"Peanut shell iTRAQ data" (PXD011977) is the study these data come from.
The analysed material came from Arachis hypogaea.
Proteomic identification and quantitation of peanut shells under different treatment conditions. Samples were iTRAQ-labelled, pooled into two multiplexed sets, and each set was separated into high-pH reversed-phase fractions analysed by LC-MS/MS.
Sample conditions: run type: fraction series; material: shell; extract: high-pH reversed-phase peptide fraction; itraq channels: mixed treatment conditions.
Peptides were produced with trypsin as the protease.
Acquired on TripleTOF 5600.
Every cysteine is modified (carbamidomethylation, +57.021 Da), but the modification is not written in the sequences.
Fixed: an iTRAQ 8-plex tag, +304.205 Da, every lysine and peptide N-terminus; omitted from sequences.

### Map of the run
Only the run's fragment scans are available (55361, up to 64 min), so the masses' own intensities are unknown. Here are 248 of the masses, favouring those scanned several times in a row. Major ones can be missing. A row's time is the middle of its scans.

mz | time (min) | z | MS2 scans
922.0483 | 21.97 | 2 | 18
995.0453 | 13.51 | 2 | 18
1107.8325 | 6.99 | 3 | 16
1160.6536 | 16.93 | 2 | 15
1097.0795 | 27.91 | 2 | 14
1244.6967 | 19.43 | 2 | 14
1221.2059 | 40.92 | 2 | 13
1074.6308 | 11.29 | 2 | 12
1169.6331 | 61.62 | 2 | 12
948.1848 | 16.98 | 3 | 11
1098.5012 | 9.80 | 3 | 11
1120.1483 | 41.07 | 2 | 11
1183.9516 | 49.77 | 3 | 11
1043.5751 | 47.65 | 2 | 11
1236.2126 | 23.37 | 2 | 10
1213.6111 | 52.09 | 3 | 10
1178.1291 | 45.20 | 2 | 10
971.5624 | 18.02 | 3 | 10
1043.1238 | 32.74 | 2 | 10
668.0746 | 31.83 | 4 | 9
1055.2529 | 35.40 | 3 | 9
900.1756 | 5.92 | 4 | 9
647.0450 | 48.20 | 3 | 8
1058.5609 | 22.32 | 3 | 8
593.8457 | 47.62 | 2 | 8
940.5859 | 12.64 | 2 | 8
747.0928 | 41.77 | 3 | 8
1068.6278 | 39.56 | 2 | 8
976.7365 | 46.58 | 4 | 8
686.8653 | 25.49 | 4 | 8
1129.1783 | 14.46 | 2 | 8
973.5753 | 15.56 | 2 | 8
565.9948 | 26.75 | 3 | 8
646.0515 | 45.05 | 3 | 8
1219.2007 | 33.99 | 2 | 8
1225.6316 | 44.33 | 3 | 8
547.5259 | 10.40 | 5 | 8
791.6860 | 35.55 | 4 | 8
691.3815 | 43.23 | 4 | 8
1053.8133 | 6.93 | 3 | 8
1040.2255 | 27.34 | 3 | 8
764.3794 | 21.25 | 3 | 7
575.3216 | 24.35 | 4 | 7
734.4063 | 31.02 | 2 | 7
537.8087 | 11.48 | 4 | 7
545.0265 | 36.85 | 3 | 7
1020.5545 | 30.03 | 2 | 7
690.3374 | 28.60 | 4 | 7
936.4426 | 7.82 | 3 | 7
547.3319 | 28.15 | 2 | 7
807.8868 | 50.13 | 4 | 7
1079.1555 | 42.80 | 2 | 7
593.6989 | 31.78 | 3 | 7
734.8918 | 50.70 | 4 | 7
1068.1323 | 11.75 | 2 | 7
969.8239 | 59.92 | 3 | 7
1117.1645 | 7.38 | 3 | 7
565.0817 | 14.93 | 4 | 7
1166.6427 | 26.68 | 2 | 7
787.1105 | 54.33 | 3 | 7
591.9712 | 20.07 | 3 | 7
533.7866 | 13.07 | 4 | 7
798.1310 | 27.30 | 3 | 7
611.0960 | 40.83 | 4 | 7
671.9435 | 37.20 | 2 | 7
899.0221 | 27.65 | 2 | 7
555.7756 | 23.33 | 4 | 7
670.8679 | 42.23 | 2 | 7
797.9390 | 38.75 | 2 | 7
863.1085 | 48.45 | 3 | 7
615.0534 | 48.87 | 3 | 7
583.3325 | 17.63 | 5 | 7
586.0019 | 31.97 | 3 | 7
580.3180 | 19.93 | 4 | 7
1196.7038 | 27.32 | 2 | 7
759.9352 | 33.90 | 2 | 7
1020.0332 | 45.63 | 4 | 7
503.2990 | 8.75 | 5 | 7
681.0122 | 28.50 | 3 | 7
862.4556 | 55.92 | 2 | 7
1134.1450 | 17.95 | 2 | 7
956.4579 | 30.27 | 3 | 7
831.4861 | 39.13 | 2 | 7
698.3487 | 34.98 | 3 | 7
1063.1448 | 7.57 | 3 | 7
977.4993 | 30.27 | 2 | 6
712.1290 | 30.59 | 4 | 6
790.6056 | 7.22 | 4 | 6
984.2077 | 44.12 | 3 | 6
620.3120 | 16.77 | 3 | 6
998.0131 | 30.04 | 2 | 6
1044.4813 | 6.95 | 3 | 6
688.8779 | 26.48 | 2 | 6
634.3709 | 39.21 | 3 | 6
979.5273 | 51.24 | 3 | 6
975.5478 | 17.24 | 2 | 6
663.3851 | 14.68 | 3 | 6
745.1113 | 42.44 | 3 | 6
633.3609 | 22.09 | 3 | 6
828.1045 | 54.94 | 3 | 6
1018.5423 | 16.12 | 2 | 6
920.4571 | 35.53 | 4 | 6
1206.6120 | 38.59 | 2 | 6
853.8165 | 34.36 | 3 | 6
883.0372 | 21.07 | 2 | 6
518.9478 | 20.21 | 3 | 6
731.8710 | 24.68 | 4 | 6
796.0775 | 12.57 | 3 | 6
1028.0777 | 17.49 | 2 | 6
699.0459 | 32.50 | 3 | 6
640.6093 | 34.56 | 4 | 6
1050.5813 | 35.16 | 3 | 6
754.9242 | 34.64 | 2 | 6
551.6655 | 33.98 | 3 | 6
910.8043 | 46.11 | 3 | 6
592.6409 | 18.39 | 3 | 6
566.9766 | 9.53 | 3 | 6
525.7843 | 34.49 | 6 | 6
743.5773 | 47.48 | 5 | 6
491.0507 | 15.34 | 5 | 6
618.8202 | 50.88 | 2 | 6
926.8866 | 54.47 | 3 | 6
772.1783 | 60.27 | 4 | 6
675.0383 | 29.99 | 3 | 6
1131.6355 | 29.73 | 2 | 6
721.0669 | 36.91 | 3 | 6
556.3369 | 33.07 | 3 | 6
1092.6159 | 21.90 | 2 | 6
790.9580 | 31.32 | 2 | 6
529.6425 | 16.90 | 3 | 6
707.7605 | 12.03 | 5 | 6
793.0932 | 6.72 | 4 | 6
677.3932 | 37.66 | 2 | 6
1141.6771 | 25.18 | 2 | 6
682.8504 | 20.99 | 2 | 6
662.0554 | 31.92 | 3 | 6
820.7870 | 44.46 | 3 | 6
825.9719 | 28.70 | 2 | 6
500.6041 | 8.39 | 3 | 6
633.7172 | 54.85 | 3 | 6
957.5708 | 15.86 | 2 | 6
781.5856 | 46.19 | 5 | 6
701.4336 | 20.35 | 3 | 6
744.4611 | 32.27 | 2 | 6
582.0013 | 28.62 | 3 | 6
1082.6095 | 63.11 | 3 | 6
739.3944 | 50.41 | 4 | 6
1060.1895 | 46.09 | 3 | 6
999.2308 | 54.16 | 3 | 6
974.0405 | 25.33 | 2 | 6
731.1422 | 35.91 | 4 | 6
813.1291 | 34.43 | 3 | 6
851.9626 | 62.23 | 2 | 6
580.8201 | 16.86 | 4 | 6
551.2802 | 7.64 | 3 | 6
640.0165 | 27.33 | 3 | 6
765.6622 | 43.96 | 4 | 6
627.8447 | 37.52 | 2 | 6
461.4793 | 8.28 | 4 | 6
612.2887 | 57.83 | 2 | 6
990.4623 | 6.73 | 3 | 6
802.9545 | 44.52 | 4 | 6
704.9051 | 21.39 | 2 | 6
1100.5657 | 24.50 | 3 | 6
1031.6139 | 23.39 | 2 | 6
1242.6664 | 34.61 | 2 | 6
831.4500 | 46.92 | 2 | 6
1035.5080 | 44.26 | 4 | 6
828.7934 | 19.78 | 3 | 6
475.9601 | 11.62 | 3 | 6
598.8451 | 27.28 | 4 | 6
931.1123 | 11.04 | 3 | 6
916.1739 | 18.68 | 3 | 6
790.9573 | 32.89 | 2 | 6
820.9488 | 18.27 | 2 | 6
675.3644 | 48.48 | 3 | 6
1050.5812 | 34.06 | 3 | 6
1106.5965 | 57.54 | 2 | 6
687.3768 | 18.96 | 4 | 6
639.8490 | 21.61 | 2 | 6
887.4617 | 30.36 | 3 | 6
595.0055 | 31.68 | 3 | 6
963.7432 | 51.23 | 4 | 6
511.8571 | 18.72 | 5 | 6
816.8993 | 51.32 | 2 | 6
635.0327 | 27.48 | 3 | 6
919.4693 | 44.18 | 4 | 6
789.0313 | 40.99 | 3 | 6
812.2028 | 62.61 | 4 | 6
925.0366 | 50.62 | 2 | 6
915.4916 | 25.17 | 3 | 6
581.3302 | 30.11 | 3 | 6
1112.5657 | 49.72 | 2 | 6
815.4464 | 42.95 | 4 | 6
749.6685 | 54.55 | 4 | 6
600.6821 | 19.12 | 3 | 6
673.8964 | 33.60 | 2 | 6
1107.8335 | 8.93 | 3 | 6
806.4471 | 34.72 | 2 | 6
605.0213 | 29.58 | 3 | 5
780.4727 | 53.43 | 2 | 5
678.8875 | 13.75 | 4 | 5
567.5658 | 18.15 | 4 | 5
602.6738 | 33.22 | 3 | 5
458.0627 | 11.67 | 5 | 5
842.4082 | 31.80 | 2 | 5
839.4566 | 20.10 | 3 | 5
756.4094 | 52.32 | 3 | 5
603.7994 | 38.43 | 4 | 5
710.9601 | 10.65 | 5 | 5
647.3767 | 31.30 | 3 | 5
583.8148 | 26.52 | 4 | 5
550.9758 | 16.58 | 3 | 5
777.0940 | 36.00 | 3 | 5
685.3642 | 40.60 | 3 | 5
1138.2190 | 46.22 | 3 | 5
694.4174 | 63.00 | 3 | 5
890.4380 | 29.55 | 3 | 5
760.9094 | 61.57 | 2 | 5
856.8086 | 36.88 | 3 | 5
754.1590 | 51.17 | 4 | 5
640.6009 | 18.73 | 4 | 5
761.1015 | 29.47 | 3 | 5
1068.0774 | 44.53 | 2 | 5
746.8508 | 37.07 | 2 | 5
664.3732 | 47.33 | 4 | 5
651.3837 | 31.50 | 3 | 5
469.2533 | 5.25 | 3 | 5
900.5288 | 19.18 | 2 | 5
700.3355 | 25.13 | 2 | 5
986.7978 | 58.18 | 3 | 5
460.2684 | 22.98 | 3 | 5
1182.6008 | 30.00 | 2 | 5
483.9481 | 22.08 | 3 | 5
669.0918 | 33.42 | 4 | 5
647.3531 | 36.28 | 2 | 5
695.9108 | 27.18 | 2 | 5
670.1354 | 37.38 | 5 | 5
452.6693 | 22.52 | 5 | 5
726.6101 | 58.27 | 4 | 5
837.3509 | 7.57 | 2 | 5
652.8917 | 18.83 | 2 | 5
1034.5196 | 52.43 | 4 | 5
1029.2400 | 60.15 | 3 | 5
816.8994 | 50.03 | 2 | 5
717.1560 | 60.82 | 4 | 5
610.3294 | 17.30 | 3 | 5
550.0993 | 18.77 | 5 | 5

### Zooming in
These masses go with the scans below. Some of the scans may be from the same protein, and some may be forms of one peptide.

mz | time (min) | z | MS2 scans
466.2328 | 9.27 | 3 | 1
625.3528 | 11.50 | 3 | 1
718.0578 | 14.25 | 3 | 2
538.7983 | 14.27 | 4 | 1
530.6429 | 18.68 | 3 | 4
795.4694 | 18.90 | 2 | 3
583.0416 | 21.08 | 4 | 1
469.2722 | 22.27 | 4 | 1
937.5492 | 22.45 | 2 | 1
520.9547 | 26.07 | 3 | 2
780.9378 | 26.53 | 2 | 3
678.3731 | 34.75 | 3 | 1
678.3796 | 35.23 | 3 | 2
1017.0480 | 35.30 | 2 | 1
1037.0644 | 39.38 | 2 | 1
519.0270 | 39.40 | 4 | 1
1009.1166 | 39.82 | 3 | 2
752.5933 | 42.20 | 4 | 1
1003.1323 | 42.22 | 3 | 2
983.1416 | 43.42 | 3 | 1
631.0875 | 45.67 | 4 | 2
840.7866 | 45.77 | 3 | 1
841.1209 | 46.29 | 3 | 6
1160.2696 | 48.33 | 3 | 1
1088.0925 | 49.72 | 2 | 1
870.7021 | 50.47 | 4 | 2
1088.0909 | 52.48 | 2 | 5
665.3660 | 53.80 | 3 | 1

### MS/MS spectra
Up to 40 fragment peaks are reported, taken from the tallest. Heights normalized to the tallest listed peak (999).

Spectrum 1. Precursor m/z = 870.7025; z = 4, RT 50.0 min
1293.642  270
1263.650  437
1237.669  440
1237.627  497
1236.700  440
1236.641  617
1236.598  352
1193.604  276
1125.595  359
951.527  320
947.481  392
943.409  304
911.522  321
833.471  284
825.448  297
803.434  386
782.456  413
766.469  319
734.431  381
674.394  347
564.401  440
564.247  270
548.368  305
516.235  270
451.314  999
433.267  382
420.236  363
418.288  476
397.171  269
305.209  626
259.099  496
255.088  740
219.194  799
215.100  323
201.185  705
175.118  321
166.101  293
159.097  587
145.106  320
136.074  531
Interpreted peaks:
ion	m/z
y1 +K	451.314
y2 +I	564.401
y4 +SM	782.456
y5 +E	911.522
y7 +DV	1125.595
y21++	1236.598
b1 +Q	433.267
b4 +IQE	803.434
b9	1263.650
cleaved tag	305.209
Proposed peptide: QIQEFGGQALTFGGDVSNEADVESMIK at M+1 [medium, 70%]; QIQEFGGQALTFGGDVSN(+0.98)EADVESMIK [very low, 15%]; something unlisted [very low, 15%]
Protein: 3-oxoacyl-[acyl-carrier-protein] reductase (Ahy_A03g010188, A0A445DLI2)

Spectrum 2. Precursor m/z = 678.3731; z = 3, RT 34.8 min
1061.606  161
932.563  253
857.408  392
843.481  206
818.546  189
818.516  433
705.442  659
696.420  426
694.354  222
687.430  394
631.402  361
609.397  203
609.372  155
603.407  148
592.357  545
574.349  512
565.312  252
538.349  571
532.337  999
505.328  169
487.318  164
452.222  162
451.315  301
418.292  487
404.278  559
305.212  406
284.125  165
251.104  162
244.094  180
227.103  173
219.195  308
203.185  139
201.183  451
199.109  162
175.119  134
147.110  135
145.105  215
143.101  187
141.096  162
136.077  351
Interpreted peaks:
ion	m/z
y1 +K	451.315
y2 +S	538.349
y3 +A	609.372
y4 +S	696.420
y5 +F	843.481
b1 +V	404.278
b2 +T	505.328
b3 +S	592.357
b4 +I	705.442
b5 +L	818.516
b6 +N	932.563
b7 +E	1061.606
b2-H2O	487.318
b3-H2O	574.349
b4-H2O	687.430
cleaved tag	305.212
Proposed peptide: VTSILNEEFSASK [high, 99%]
Protein: 2-oxoglutarate dehydrogenase, mitochondrial (Ahy_A04g017206, A0A445DAD3)

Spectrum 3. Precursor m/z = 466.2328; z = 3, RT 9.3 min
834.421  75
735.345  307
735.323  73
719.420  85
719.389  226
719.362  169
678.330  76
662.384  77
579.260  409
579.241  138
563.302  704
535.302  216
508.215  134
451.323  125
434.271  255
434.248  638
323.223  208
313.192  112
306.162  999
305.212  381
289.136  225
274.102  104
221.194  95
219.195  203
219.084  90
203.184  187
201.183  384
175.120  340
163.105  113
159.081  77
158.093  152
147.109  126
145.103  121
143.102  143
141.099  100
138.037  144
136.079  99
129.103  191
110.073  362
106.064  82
Interpreted peaks:
ion	m/z
y1 +R	175.120
y2 +M	306.162
y4 +SD	508.215
y5 +A	579.260
y6 +V	678.330
y7 +G	735.345
y8 +V	834.421
b1 +E	434.248
b2 +E	563.302
b4 +VG	719.389
y1-NH3	158.093
y2-NH3	289.136
a2	535.302
cleaved tag	305.212
Proposed peptide: EEVGVASDMR [high, 99%]
Protein: Histidine--tRNA ligase, cytoplasmic (Ahy_A04g021479, A0A445DKF6)

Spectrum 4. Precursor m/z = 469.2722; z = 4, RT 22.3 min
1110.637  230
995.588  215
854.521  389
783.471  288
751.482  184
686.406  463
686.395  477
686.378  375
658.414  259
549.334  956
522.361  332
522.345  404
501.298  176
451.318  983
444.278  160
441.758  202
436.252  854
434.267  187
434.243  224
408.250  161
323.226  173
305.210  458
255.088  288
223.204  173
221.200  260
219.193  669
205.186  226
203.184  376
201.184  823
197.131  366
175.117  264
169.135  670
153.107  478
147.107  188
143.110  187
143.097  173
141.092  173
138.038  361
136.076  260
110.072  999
Interpreted peaks:
ion	m/z
y1 +K	451.318
y2 +A	522.361
b1 +M	436.252
b2 +I	549.334
b3 +H	686.395
b5++ +PV	441.758
b6 +I	995.588
b7 +D	1110.637
a3	658.414
imm(H)	110.072
cleaved tag	305.210
Proposed peptide: MIHPVIDELAK [high, 99%]
Protein: Thioredoxin domain-containing protein (Ahy_A03g014668, A0A445DYH0)

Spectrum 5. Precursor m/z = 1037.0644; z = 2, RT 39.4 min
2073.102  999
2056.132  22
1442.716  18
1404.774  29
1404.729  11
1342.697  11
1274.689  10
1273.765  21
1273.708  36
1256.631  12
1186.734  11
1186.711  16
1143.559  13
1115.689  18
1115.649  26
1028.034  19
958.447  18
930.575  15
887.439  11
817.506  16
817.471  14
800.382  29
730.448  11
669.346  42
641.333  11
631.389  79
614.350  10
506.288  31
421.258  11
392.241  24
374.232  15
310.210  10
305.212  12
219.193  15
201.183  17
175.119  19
Interpreted peaks:
ion	m/z
y1 +R	175.119
y3 +VF	421.258
y5 +PI	631.389
y6 +V	730.448
y7 +S	817.506
y8 +I	930.575
y10 +GQ	1115.649
y11 +A	1186.711
y12 +S	1273.708
y13 +M	1404.774
b1 +S	392.241
b2 +N	506.288
b3 +Y	669.346
b4 +M	800.382
b5 +S	887.439
b6 +A	958.447
b8 +GQ	1143.559
b9 +I	1256.631
b11 +SV	1442.716
prec-H2O++	1028.034
prec	2073.102
internal-VPI	310.210
cleaved tag	305.212
Proposed peptide: SNYMSAGQISVPIVFR [high, 99%]
Protein: Pyruvate dehydrogenase E1 component subunit beta (Ahy_B04g071998, A0A444ZM49)

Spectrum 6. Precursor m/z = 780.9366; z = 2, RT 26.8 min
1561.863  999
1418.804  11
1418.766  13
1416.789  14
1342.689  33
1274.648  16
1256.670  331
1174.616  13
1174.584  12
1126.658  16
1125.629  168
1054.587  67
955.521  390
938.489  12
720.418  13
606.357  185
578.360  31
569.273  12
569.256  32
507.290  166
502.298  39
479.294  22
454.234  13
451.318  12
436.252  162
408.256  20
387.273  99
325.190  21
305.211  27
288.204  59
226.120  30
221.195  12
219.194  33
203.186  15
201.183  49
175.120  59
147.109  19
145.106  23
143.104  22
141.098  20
Interpreted peaks:
ion	m/z
y1 +R	175.120
y3 +IV	387.273
y4 +D	502.298
y8	955.521
y9 +V	1054.587
y10 +A	1125.629
b1 +M	436.252
b2 +A	507.290
b3 +V	606.357
b8	1174.616
y8-NH3	938.489
a1	408.256
a2	479.294
a3	578.360
internal-PQ	226.120
internal-VPQ	325.190
internal-PQVED	569.256
cleaved tag	305.211
Proposed peptide: MAVPQVEDIVR [high, 98%]
Protein: Pyruvate dehydrogenase E1 component subunit beta (Ahy_B04g071998, A0A444ZM49)

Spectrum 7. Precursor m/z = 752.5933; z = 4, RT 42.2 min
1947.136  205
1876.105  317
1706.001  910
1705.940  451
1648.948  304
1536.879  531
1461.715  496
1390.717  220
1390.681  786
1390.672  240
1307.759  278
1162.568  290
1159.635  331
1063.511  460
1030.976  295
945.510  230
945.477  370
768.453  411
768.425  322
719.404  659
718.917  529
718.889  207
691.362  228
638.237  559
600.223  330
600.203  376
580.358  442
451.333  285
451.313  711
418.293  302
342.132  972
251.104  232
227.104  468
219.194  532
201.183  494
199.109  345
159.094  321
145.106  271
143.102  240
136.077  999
Interpreted peaks:
ion	m/z
y5	638.237
b3 +RDD	691.362
b6 +GEW	1063.511
b7 +V	1162.568
b9 +LD	1390.681
b10 +A	1461.715
b15++	1030.976
imm(Y)	136.077
imm(W)	159.094
Proposed peptide: RDDGEWVLDAPEEEDIPVPEDYD [fairly high, 90%]
Protein: a variant or close relative of Phospholipase A1 (Ahy_B03g066632, A0A445A4R0)

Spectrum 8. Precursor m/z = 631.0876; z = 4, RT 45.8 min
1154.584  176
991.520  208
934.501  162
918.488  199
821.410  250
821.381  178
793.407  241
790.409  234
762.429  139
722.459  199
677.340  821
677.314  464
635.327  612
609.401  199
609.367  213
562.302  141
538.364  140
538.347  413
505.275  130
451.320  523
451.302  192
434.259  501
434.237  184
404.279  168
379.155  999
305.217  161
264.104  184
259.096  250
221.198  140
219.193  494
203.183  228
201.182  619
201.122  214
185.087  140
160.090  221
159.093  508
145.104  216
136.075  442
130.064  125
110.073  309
Interpreted peaks:
ion	m/z
y1 +K	451.320
y2 +S	538.347
b1 +E	434.259
b3 +SN	635.327
b4 +W	821.410
b5 +I	934.501
b6 +G	991.520
b7 +Y	1154.584
imm(Y)	136.075
imm(W)	159.093
cleaved tag	305.217
Proposed peptide: ESNWIGYIAVTTDEVSK at M+1 [high, 99%]
Protein: Phospholipase A1 (Ahy_B03g066632, A0A445A4R0)

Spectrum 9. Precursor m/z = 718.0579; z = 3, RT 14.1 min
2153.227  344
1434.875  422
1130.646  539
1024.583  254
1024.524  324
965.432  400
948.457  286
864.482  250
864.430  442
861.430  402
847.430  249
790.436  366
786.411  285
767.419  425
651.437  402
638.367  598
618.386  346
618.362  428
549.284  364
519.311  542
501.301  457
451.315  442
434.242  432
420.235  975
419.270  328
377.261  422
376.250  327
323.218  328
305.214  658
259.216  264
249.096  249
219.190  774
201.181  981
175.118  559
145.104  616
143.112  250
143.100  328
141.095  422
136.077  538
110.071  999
Interpreted peaks:
ion	m/z
y1 +K	451.315
b6	864.430
imm(H)	110.071
cleaved tag	305.214
Proposed peptide: NSATGEVVIQHFNK [low, 60%]; DLRLFMNTAAAAQGRGR [very low, 15%]; something unlisted [very low, 25%]
Protein: eRF1/Pelota-like N-terminal domain-containing protein (Ahy_A05g022579, A0A445D0X9), if the peptide is right

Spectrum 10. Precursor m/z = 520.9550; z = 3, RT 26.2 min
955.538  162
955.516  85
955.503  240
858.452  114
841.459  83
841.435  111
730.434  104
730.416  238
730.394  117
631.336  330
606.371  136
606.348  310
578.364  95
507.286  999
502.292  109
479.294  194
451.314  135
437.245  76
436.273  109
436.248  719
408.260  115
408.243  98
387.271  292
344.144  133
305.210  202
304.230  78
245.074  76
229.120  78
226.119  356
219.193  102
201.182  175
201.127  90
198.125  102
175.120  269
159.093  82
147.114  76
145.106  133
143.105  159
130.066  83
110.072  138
Same neutral mass as scan 6, in a different charge state. Recurring here: scan 6's b1, b2, b3, y1, y3, y4 and y8.
Interpreted peaks:
ion	m/z
y1 +R	175.120
y3 +IV	387.271
y4 +D	502.292
y5 +E	631.336
y6 +V	730.416
y7 +Q	858.452
y8 +P	955.516
b1 +M	436.248
b2 +A	507.286
b3 +V	606.348
y7-NH3	841.435
a1	408.260
a2	479.294
a3	578.364
internal-PQ	226.119
internal-ED	245.074
internal-VED	344.144
cleaved tag	305.210
Proposed peptide: MAVPQVEDIVR [high, 99%]
Protein: Pyruvate dehydrogenase E1 component subunit beta (Ahy_B04g071998, A0A444ZM49)

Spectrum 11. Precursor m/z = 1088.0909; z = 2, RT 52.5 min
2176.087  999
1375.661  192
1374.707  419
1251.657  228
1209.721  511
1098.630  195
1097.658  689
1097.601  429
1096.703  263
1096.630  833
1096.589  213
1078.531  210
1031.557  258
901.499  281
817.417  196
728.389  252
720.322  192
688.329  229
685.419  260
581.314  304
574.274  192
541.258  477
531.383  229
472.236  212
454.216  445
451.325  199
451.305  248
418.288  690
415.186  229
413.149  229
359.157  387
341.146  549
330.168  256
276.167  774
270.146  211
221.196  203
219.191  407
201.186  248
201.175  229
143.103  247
Interpreted peaks:
ion	m/z
y2 +TR	276.167
y9	1031.557
b2 +LL	531.383
y6-H2O	728.389
Proposed peptide: LLGYEYTGVELEIDTR [low, 60%]; something unlisted [low, 40%]
Protein: Phospholipase A1 (Ahy_B03g066632, A0A445A4R0), if the peptide is right

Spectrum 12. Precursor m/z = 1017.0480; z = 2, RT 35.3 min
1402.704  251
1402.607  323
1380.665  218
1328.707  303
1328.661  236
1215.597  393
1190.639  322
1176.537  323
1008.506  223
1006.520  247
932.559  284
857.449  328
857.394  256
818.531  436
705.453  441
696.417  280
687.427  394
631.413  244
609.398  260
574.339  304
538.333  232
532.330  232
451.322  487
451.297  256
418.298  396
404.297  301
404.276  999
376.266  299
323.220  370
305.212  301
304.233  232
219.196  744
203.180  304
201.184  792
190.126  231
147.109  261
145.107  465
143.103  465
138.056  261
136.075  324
The same neutral mass as scan 2, in a different charge state. The peaks in common include that scan's b1, b4, b5, b6, y1 and y4.
Interpreted peaks:
ion	m/z
y1 +K	451.322
y3 +AS	609.398
y4 +S	696.417
y8	1215.597
y9 +L	1328.707
b1 +V	404.276
b4 +TSI	705.453
b5 +L	818.531
b6 +N	932.559
b8 +EE	1190.639
b3-H2O	574.339
b4-H2O	687.427
cleaved tag	305.212
Proposed peptide: VTSILNEEFSASK [high, 99%]
Protein: 2-oxoglutarate dehydrogenase, mitochondrial (Ahy_A04g017206, A0A445DAD3)

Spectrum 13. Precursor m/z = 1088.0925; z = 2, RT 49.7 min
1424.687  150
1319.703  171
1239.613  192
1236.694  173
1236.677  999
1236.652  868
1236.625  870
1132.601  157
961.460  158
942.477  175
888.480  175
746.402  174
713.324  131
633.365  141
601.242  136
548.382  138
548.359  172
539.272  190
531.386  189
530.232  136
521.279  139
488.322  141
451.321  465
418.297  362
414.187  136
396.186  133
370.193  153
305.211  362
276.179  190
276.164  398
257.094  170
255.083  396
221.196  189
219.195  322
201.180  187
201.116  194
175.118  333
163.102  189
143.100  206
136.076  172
Interpreted peaks:
ion	m/z
y1 +R	175.118
y2 +T	276.164
y6	746.402
y10	1132.601
y12 +EY	1424.687
b1 +L	418.297
b2 +L	531.386
imm(Y)	136.076
cleaved tag	305.211
Proposed peptide: LLGYEYTGVELEIDTR [fairly high, 90%]
Protein: Phospholipase A1 (Ahy_B03g066632, A0A445A4R0)

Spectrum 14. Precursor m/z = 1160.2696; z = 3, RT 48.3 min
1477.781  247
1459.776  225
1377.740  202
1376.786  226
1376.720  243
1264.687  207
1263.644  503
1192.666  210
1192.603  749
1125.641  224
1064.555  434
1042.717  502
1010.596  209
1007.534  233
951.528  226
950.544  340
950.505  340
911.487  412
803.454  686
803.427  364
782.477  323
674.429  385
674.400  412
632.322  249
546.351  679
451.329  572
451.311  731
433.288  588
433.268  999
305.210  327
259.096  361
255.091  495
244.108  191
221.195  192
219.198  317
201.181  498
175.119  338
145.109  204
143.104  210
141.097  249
Interpreted peaks:
ion	m/z
y1 +K	451.311
y4 +SMI	782.477
y6 +VE	1010.596
b1 +Q	433.268
b2 +I	546.351
b3 +Q	674.400
b4 +E	803.454
b5 +F	950.544
b6 +G	1007.534
b7 +G	1064.555
b8 +Q	1192.603
b9 +A	1263.644
b10 +L	1376.720
b11 +T	1477.781
b11-H2O	1459.776
cleaved tag	305.210
Proposed peptide: QIQEFGGQALTFGGDVSNEADVESMIK [fairly high, 90%]
Protein: 3-oxoacyl-[acyl-carrier-protein] reductase (Ahy_A03g010188, A0A445DLI2)

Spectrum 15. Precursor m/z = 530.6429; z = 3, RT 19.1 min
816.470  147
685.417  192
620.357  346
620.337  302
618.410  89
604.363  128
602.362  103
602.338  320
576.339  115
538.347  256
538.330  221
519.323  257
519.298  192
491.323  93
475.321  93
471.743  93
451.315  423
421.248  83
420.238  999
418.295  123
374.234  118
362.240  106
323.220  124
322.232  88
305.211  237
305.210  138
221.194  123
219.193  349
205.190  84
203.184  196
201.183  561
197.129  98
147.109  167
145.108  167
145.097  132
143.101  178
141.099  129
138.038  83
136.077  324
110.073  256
Interpreted peaks:
ion	m/z
y1 +K	451.315
y2 +S	538.347
y3 +F	685.417
b1 +D	420.238
b2 +V	519.298
b3 +T	620.357
b3-H2O	602.338
b5-H2O	816.470
cleaved tag	305.211
Proposed peptide: DVTITAFSK [high, 99%]
Protein: Pyruvate dehydrogenase E1 component subunit beta (Ahy_B04g071998, A0A444ZM49)

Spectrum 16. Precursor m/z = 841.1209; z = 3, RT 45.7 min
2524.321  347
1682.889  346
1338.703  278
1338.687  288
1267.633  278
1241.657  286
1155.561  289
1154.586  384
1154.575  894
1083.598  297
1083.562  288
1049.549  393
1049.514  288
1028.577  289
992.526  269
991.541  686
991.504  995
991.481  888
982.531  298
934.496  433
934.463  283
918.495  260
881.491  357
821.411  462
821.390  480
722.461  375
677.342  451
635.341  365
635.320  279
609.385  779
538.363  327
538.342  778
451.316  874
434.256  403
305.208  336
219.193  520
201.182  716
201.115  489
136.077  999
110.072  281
Interpreted peaks:
ion	m/z
y1 +K	451.316
y2 +S	538.342
y5 +DEV	881.491
y6 +T	982.531
y7 +T	1083.598
b1 +E	434.256
b3 +SN	635.320
b4 +W	821.411
b5 +I	934.496
b6 +G	991.504
b7 +Y	1154.575
b9 +IA	1338.703
y13-NH3	1682.889
y15-H2O++	991.541
imm(Y)	136.077
Proposed peptide: ESNWIGYIAVTTDEVSK at M+1 [high, 99%]
Protein: Phospholipase A1 (Ahy_B03g066632, A0A445A4R0)

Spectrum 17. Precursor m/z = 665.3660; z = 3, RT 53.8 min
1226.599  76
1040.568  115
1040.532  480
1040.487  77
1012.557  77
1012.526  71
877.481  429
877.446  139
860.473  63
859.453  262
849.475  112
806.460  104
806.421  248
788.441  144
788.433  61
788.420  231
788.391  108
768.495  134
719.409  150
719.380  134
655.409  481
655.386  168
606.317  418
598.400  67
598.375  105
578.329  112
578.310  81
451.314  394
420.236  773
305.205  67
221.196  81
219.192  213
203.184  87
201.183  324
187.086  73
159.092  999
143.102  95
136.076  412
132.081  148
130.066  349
Interpreted peaks:
ion	m/z
y1 +K	451.314
y2 +F	598.375
y3 +G	655.409
y4 +L	768.495
b1 +D	420.236
b2 +W	606.317
b3 +L	719.409
b4 +S	806.421
b5 +A	877.481
b6 +Y	1040.532
b7 +W	1226.599
b4-H2O	788.420
b5-H2O	859.453
a2	578.329
a5	849.475
imm(Y)	136.076
imm(W)	159.092
Proposed peptide: DWLSAYWLGFK [high, 99%]
Protein: 2-oxoglutarate dehydrogenase, mitochondrial (Ahy_A04g017206, A0A445DAD3)

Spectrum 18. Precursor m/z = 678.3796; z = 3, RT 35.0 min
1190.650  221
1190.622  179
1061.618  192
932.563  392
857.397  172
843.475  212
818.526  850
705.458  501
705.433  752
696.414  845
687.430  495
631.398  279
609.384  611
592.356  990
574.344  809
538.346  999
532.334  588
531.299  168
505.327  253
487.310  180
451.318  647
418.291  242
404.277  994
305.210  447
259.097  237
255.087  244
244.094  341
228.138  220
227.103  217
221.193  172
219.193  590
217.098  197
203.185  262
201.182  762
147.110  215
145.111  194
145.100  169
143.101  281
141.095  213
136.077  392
Same precursor as scan 2 and at about the same time. Recurring here: that scan's b5, b6, b7, y1, y2, y3, y4 and y5.
Interpreted peaks:
ion	m/z
y1 +K	451.318
y2 +S	538.346
y3 +A	609.384
y4 +S	696.414
y5 +F	843.475
b1 +V	404.277
b2 +T	505.327
b3 +S	592.356
b4 +I	705.433
b5 +L	818.526
b6 +N	932.563
b7 +E	1061.618
b8 +E	1190.650
b2-H2O	487.310
b3-H2O	574.344
b4-H2O	687.430
cleaved tag	305.210
Proposed peptide: VTSILNEEFSASK [high, 99%]
Protein: 2-oxoglutarate dehydrogenase, mitochondrial (Ahy_A04g017206, A0A445DAD3)

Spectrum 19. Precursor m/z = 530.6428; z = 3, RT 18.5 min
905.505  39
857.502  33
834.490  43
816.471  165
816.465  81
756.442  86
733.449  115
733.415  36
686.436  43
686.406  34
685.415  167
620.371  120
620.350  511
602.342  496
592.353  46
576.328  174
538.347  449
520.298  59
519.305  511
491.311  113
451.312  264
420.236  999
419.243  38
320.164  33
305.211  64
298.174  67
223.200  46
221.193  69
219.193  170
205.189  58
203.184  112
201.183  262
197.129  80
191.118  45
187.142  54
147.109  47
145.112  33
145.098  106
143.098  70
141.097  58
The same precursor as scan 15. The peaks in common include that scan's b1, b2, b3, y1, y2 and y3.
Interpreted peaks:
ion	m/z
y1 +K	451.312
y2 +S	538.347
y3 +F	685.415
y4 +A	756.442
y5 +T	857.502
b1 +D	420.236
b2 +V	519.305
b3 +T	620.350
b4 +I	733.449
b5 +T	834.490
b6 +A	905.505
b3-H2O	602.342
b5-H2O	816.471
a2	491.311
a3	592.353
cleaved tag	305.211
Proposed peptide: DVTITAFSK [high, 99%]
Protein: Pyruvate dehydrogenase E1 component subunit beta (Ahy_B04g071998, A0A444ZM49)

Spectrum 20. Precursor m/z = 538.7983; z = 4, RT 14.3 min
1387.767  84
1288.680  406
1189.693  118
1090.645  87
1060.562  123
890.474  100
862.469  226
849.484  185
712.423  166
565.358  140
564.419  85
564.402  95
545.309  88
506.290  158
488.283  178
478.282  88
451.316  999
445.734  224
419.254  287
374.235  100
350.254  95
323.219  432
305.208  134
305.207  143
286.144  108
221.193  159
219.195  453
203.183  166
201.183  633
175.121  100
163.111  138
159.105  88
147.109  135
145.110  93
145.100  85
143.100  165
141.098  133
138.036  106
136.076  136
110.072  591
Interpreted peaks:
ion	m/z
y1 +K	451.316
y2 +N	565.358
y3 +F	712.423
y4 +H	849.484
y7 +VIQ	1189.693
b1 +N	419.254
b2 +S	506.290
imm(H)	110.072
cleaved tag	305.208
Proposed peptide: NSATGEVVIQHFNK [high, 99%]
Protein: eRF1/Pelota-like N-terminal domain-containing protein (Ahy_A05g022579, A0A445D0X9)

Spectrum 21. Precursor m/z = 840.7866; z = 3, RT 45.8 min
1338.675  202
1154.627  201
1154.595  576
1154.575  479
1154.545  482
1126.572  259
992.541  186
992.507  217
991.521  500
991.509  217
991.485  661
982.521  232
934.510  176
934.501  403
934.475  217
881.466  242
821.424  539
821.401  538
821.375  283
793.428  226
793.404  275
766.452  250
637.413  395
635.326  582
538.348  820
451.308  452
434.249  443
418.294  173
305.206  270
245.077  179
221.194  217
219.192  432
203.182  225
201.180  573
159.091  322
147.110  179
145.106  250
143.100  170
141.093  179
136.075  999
Interpreted peaks:
ion	m/z
y1 +K	451.308
y2 +S	538.348
y3 +V	637.413
y4 +E	766.452
y5 +D	881.466
y6 +T	982.521
b1 +E	434.249
b3 +SN	635.326
b4 +W	821.401
b5 +I	934.501
b6 +G	991.509
b7 +Y	1154.575
b9 +IA	1338.675
y14-H2O++	934.510
y15-H2O++	991.521
a4	793.404
a7	1126.572
internal-DE	245.077
imm(Y)	136.075
imm(W)	159.091
b6 isotope	992.507
Proposed peptide: ESNWIGYIAVTTDEVSK [high, 99%]
Protein: Phospholipase A1 (Ahy_B03g066632, A0A445A4R0)

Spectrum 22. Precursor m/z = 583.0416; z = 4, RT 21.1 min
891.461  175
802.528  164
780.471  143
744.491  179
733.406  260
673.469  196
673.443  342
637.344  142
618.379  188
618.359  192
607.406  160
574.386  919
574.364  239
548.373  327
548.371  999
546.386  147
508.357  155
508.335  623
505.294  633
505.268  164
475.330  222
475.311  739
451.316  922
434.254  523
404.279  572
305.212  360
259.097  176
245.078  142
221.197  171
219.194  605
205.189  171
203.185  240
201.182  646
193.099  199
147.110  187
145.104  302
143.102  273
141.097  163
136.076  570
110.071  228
Interpreted peaks:
ion	m/z
y1 +K	451.316
y2 +P	548.371
b1 +E	434.254
b2 +A	505.294
b3 +L	618.379
b4 +N(+0.98)	733.406
b6 +SA	891.461
cleaved tag	305.212
Proposed peptide: EALN(+0.98)SALDEEMSADPK [fairly high, 85%]; something unlisted [very low, 15%]
Protein: Pyruvate dehydrogenase E1 component subunit beta (Ahy_B04g071998, A0A444ZM49)

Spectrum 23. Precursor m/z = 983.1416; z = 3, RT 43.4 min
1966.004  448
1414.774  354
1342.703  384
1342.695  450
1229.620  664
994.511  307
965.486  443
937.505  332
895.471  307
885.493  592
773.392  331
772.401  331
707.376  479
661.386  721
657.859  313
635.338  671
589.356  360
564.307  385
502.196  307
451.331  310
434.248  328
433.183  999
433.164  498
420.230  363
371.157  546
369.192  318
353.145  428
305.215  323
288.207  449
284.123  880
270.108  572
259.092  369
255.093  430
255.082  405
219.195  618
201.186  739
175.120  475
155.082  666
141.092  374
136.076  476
Interpreted peaks:
ion	m/z
y4	433.183
b2 +CV	564.307
b3 +A	635.338
b4 +H	772.401
b5 +L	885.493
b9	1229.620
b10 +I	1342.703
b11++ +A	707.376
b5-H2O++	434.248
internal-PGD	270.108
internal-PGE	284.123
internal-PGDT	371.157
internal-PGDTM	502.196
Proposed peptide: CVAHLTGEGIAVCDLPGDTMLPGEM [fairly high, 90%]
Protein: Malate dehydrogenase [NADP], chloroplastic (Ahy_B09g098555, A0A444XRL1)

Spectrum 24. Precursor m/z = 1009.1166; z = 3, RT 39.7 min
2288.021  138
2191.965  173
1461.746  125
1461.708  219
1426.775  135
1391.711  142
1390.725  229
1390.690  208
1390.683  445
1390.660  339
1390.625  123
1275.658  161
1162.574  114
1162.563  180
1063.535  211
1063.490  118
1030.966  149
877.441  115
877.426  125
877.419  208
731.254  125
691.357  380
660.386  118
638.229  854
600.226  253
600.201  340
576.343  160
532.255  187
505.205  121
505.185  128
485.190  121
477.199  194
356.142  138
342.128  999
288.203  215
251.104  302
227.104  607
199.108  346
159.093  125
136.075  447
Interpreted peaks:
ion	m/z
y5	638.229
b2 +RD	576.343
b3 +D	691.357
b5 +GE	877.426
b6++ +W	532.255
b7 +V	1162.574
b8 +L	1275.658
b9 +D	1390.690
b15++	1030.966
b16 +M	2191.965
internal-PED	342.128
internal-PEE	356.142
internal-PEEEDM	731.254
imm(Y)	136.075
imm(W)	159.093
Proposed peptide: RDDGEWVLDAPEEEDMPVPEDYD [high, 99%]
Protein: Phospholipase A1 (Ahy_B03g066632, A0A445A4R0)

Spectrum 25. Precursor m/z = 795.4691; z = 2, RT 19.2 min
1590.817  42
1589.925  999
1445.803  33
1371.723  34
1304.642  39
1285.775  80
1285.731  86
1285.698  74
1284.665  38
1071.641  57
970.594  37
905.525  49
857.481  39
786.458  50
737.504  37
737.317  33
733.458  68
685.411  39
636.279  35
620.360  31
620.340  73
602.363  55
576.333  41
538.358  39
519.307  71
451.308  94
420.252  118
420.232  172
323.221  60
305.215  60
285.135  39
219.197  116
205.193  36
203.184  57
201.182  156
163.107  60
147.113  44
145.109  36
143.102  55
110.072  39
Same neutral mass as scan 15, in a different charge state and at about the same time. Recurring here: scan 15's b1, b2, b3, y2 and y3.
Interpreted peaks:
ion	m/z
y2 +SK	538.358
y3 +F	685.411
y6 +ITA	970.594
y7 +T	1071.641
b1 +D	420.232
b2 +V	519.307
b3 +T	620.360
b6 +ITA	905.525
y5-H2O++	420.252
prec-H2O++	786.458
cleaved tag	305.215
Proposed peptide: DVTITAFSK [fairly high, 95%]
Protein: Pyruvate dehydrogenase E1 component subunit beta (Ahy_B04g071998, A0A444ZM49)

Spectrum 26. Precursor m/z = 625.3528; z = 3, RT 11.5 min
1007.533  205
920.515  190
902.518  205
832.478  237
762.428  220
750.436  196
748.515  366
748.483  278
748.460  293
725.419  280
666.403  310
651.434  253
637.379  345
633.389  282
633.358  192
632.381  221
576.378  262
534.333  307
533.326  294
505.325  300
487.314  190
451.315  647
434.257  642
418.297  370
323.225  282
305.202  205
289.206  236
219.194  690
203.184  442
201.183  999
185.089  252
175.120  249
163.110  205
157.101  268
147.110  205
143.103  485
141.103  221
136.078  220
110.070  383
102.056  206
Interpreted peaks:
ion	m/z
y1 +K	451.315
y3 +SL	651.434
y4 +P	748.483
b1 +L	418.297
b2 +S	505.325
b5 +ASS	750.436
b2-H2O	487.314
b8-H2O	1007.533
Proposed peptide: LSASSSSTTPSLK [fairly high, 85%]; something unlisted [very low, 15%]
Protein: Histidine--tRNA ligase, cytoplasmic (Ahy_A04g021479, A0A445DKF6)

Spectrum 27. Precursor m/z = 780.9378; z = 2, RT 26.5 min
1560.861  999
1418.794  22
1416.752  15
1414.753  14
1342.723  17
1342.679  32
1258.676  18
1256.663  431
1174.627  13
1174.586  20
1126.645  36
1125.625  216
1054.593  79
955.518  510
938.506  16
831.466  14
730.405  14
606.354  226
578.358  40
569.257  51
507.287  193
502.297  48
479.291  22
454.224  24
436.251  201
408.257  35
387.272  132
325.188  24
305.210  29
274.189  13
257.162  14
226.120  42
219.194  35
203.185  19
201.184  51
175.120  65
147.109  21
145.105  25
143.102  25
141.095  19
The same precursor as scan 6 and at about the same time. Shared peaks include scan 6's b3, b8, y1, y3, y4, y8, y9 and y10.
Interpreted peaks:
ion	m/z
y1 +R	175.120
y2 +V	274.189
y3 +I	387.272
y4 +D	502.297
y6 +VE	730.405
y8 +PQ	955.518
y9 +V	1054.593
y10 +A	1125.625
b1 +M	436.251
b2 +A	507.287
b3 +V	606.354
b5 +PQ	831.466
b8 +VED	1174.627
y2-NH3	257.162
y8-NH3	938.506
a1	408.257
a2	479.291
a3	578.358
prec	1560.861
internal-PQ	226.120
internal-VPQ	325.188
internal-PQVED	569.257
cleaved tag	305.210
Proposed peptide: MAVPQVEDIVR [high, 99%]
Protein: Pyruvate dehydrogenase E1 component subunit beta (Ahy_B04g071998, A0A444ZM49)

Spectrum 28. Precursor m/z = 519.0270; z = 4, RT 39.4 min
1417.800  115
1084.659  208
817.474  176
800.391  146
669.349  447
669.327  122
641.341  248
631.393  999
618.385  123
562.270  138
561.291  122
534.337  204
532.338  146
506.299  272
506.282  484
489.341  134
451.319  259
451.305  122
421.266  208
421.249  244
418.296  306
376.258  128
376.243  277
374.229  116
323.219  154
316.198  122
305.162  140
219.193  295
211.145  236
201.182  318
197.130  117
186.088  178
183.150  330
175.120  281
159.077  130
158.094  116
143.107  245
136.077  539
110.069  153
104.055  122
Same neutral mass as scan 5, at another charge and at about the same time. The peaks in common include that scan's b2, b3, b4, y1, y3 and y5.
Interpreted peaks:
ion	m/z
y1 +R	175.120
y3 +VF	421.249
y4 +I	534.337
y5 +P	631.393
y5++	316.198
b2 +SN	506.282
b3 +Y	669.349
b4 +M	800.391
y1-NH3	158.094
y2-NH3	305.162
internal-SA	159.077
internal-PI-CO	183.150
internal-GQ	186.088
internal-VP	197.130
internal-PI	211.145
imm(M)	104.055
imm(Y)	136.077
Proposed peptide: SNYMSAGQISVPIVFR [fairly high, 90%]
Protein: Pyruvate dehydrogenase E1 component subunit beta (Ahy_B04g071998, A0A444ZM49)

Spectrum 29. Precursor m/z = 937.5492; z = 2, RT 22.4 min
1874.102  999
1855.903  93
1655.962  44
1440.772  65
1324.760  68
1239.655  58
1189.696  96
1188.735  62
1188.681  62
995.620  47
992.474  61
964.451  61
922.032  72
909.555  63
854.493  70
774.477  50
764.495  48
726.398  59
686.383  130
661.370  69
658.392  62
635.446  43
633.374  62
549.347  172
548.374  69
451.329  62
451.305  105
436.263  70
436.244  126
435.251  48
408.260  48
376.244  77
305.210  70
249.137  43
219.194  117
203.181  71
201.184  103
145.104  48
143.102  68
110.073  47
Interpreted peaks:
ion	m/z
y1 +K	451.329
y3 +LA	635.446
y4 +E	764.495
y8	1188.735
b1 +M	436.263
b2 +I	549.347
b6	995.620
a1	408.260
imm(H)	110.073
Proposed peptide: MIHPVIDELAK [high, 99%]
Protein: Thioredoxin domain-containing protein (Ahy_A03g014668, A0A445DYH0)

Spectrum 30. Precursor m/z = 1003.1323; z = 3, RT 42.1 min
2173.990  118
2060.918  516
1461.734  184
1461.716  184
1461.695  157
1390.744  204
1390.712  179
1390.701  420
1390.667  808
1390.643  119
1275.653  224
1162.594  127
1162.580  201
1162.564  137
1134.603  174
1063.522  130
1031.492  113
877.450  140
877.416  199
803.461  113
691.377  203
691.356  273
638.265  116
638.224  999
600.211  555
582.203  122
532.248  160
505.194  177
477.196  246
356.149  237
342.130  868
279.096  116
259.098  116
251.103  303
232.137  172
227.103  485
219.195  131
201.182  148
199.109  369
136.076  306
Same neutral mass as scan 7, at another charge and at about the same time. The peaks in common include scan 7's b3, b6, b7, b9, b10 and y5.
Interpreted peaks:
ion	m/z
y5	638.224
b3 +RDD	691.377
b5 +GE	877.416
b6 +W	1063.522
b7 +V	1162.580
b8 +L	1275.653
b9 +D	1390.701
b10 +A	1461.734
b15	2060.918
b16 +I	2173.990
y2-H2O	279.096
internal-PED	342.130
internal-PEDY	505.194
internal-PEEED	600.211
imm(Y)	136.076
Proposed peptide: RDDGEWVLDAPEEEDIPVPEDYD [fairly high, 90%]
Protein: a variant or close relative of Phospholipase A1 (Ahy_B03g066632, A0A445A4R0)

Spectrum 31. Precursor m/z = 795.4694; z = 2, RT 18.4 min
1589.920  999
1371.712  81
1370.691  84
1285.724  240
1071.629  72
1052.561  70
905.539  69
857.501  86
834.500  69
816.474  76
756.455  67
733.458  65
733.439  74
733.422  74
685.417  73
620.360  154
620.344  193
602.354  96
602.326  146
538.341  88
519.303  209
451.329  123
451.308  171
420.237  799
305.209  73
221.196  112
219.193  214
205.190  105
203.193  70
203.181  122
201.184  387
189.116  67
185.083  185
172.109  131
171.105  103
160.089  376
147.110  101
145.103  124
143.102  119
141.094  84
Same precursor as scan 25. The peaks in common include scan 25's b1, b2, b3, b6, y3 and y7.
Interpreted peaks:
ion	m/z
y2 +SK	538.341
y3 +F	685.417
y4 +A	756.455
y5 +T	857.501
y7 +TI	1071.629
b1 +D	420.237
b2 +V	519.303
b3 +T	620.360
b4 +I	733.439
b5 +T	834.500
b6 +A	905.539
b3-H2O	602.354
b5-H2O	816.474
Proposed peptide: DVTITAFSK [high, 99%]
Protein: Pyruvate dehydrogenase E1 component subunit beta (Ahy_B04g071998, A0A444ZM49)

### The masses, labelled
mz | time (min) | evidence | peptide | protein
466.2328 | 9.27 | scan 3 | EEVGVASDMR | Histidine--tRNA ligase, cytoplasmic (A0A445DKF6)
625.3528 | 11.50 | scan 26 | LSASSSSTTPSLK | Histidine--tRNA ligase, cytoplasmic (A0A445DKF6)
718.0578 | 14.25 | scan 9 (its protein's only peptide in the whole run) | NSATGEVVIQHFNK (uncertain) | eRF1/Pelota-like N-terminal domain-containing protein (A0A445D0X9), if the peptide is right (rests on one peptide)
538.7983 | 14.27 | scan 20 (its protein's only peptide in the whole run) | NSATGEVVIQHFNK | eRF1/Pelota-like N-terminal domain-containing protein (A0A445D0X9) (rests on one peptide)
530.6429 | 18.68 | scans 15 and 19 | DVTITAFSK | Pyruvate dehydrogenase E1 component subunit beta (A0A444ZM49)
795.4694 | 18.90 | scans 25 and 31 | DVTITAFSK | Pyruvate dehydrogenase E1 component subunit beta (A0A444ZM49)
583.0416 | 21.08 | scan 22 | EALN(+0.98)SALDEEMSADPK | Pyruvate dehydrogenase E1 component subunit beta (A0A444ZM49)
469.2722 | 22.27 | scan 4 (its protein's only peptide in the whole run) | MIHPVIDELAK | Thioredoxin domain-containing protein (A0A445DYH0) (rests on one peptide)
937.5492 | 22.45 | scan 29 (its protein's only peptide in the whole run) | MIHPVIDELAK | Thioredoxin domain-containing protein (A0A445DYH0) (rests on one peptide)
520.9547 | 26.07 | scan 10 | MAVPQVEDIVR | Pyruvate dehydrogenase E1 component subunit beta (A0A444ZM49)
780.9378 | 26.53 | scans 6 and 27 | MAVPQVEDIVR | Pyruvate dehydrogenase E1 component subunit beta (A0A444ZM49)
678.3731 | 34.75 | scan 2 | VTSILNEEFSASK | 2-oxoglutarate dehydrogenase, mitochondrial (A0A445DAD3)
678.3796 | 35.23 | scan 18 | VTSILNEEFSASK | 2-oxoglutarate dehydrogenase, mitochondrial (A0A445DAD3)
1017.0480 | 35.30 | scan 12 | VTSILNEEFSASK | 2-oxoglutarate dehydrogenase, mitochondrial (A0A445DAD3)
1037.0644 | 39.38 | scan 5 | SNYMSAGQISVPIVFR | Pyruvate dehydrogenase E1 component subunit beta (A0A444ZM49)
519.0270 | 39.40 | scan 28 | SNYMSAGQISVPIVFR | Pyruvate dehydrogenase E1 component subunit beta (A0A444ZM49)
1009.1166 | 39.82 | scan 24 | RDDGEWVLDAPEEEDMPVPEDYD | Phospholipase A1 (A0A445A4R0)
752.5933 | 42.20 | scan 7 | RDDGEWVLDAPEEEDIPVPEDYD | a variant or close relative of Phospholipase A1 (A0A445A4R0)
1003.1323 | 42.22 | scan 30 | RDDGEWVLDAPEEEDIPVPEDYD | a variant or close relative of Phospholipase A1 (A0A445A4R0)
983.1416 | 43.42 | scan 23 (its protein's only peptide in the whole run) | CVAHLTGEGIAVCDLPGDTMLPGEM | Malate dehydrogenase [NADP], chloroplastic (A0A444XRL1) (rests on one peptide)
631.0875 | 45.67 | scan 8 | ESNWIGYIAVTTDEVSK at M+1 | Phospholipase A1 (A0A445A4R0)
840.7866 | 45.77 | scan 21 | ESNWIGYIAVTTDEVSK | Phospholipase A1 (A0A445A4R0)
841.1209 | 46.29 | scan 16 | ESNWIGYIAVTTDEVSK at M+1 | Phospholipase A1 (A0A445A4R0)
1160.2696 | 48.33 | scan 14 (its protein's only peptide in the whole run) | QIQEFGGQALTFGGDVSNEADVESMIK | 3-oxoacyl-[acyl-carrier-protein] reductase (A0A445DLI2) (rests on one peptide)
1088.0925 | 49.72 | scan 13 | LLGYEYTGVELEIDTR | Phospholipase A1 (A0A445A4R0)
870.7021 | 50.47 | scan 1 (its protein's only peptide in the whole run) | QIQEFGGQALTFGGDVSNEADVESMIK at M+1 (uncertain) | 3-oxoacyl-[acyl-carrier-protein] reductase (A0A445DLI2) (rests on one peptide)
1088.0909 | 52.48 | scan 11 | LLGYEYTGVELEIDTR (uncertain) | Phospholipase A1 (A0A445A4R0), if the peptide is right
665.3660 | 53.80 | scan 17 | DWLSAYWLGFK | 2-oxoglutarate dehydrogenase, mitochondrial (A0A445DAD3)

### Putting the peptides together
- Scans 2, 12, 17 and 18: 2 peptides of 2-oxoglutarate dehydrogenase, mitochondrial (Ahy_A04g017206, A0A445DAD3). These scans cover residues 560-572 and 580-590 of its 1051 residues.
- Scans 3 and 26: 2 peptides of Histidine--tRNA ligase, cytoplasmic (Ahy_A04g021479, A0A445DKF6). These scans cover residues 41-53 and 176-185 of its 875 residues.
- Scans 5, 6, 10, 15, 19, 22, 25, 27, 28 and 31: 4 peptides of Pyruvate dehydrogenase E1 component subunit beta (Ahy_B04g071998, A0A444ZM49). These scans cover residues 31-46, 136-151, 242-250 and 346-356 of its 372 residues.
- Scans 7, 8, 13, 16, 21, 24 and 30: 4 peptides of Phospholipase A1 (Ahy_B03g066632, A0A445A4R0) or of its close relatives. Scan 11 may belong here too.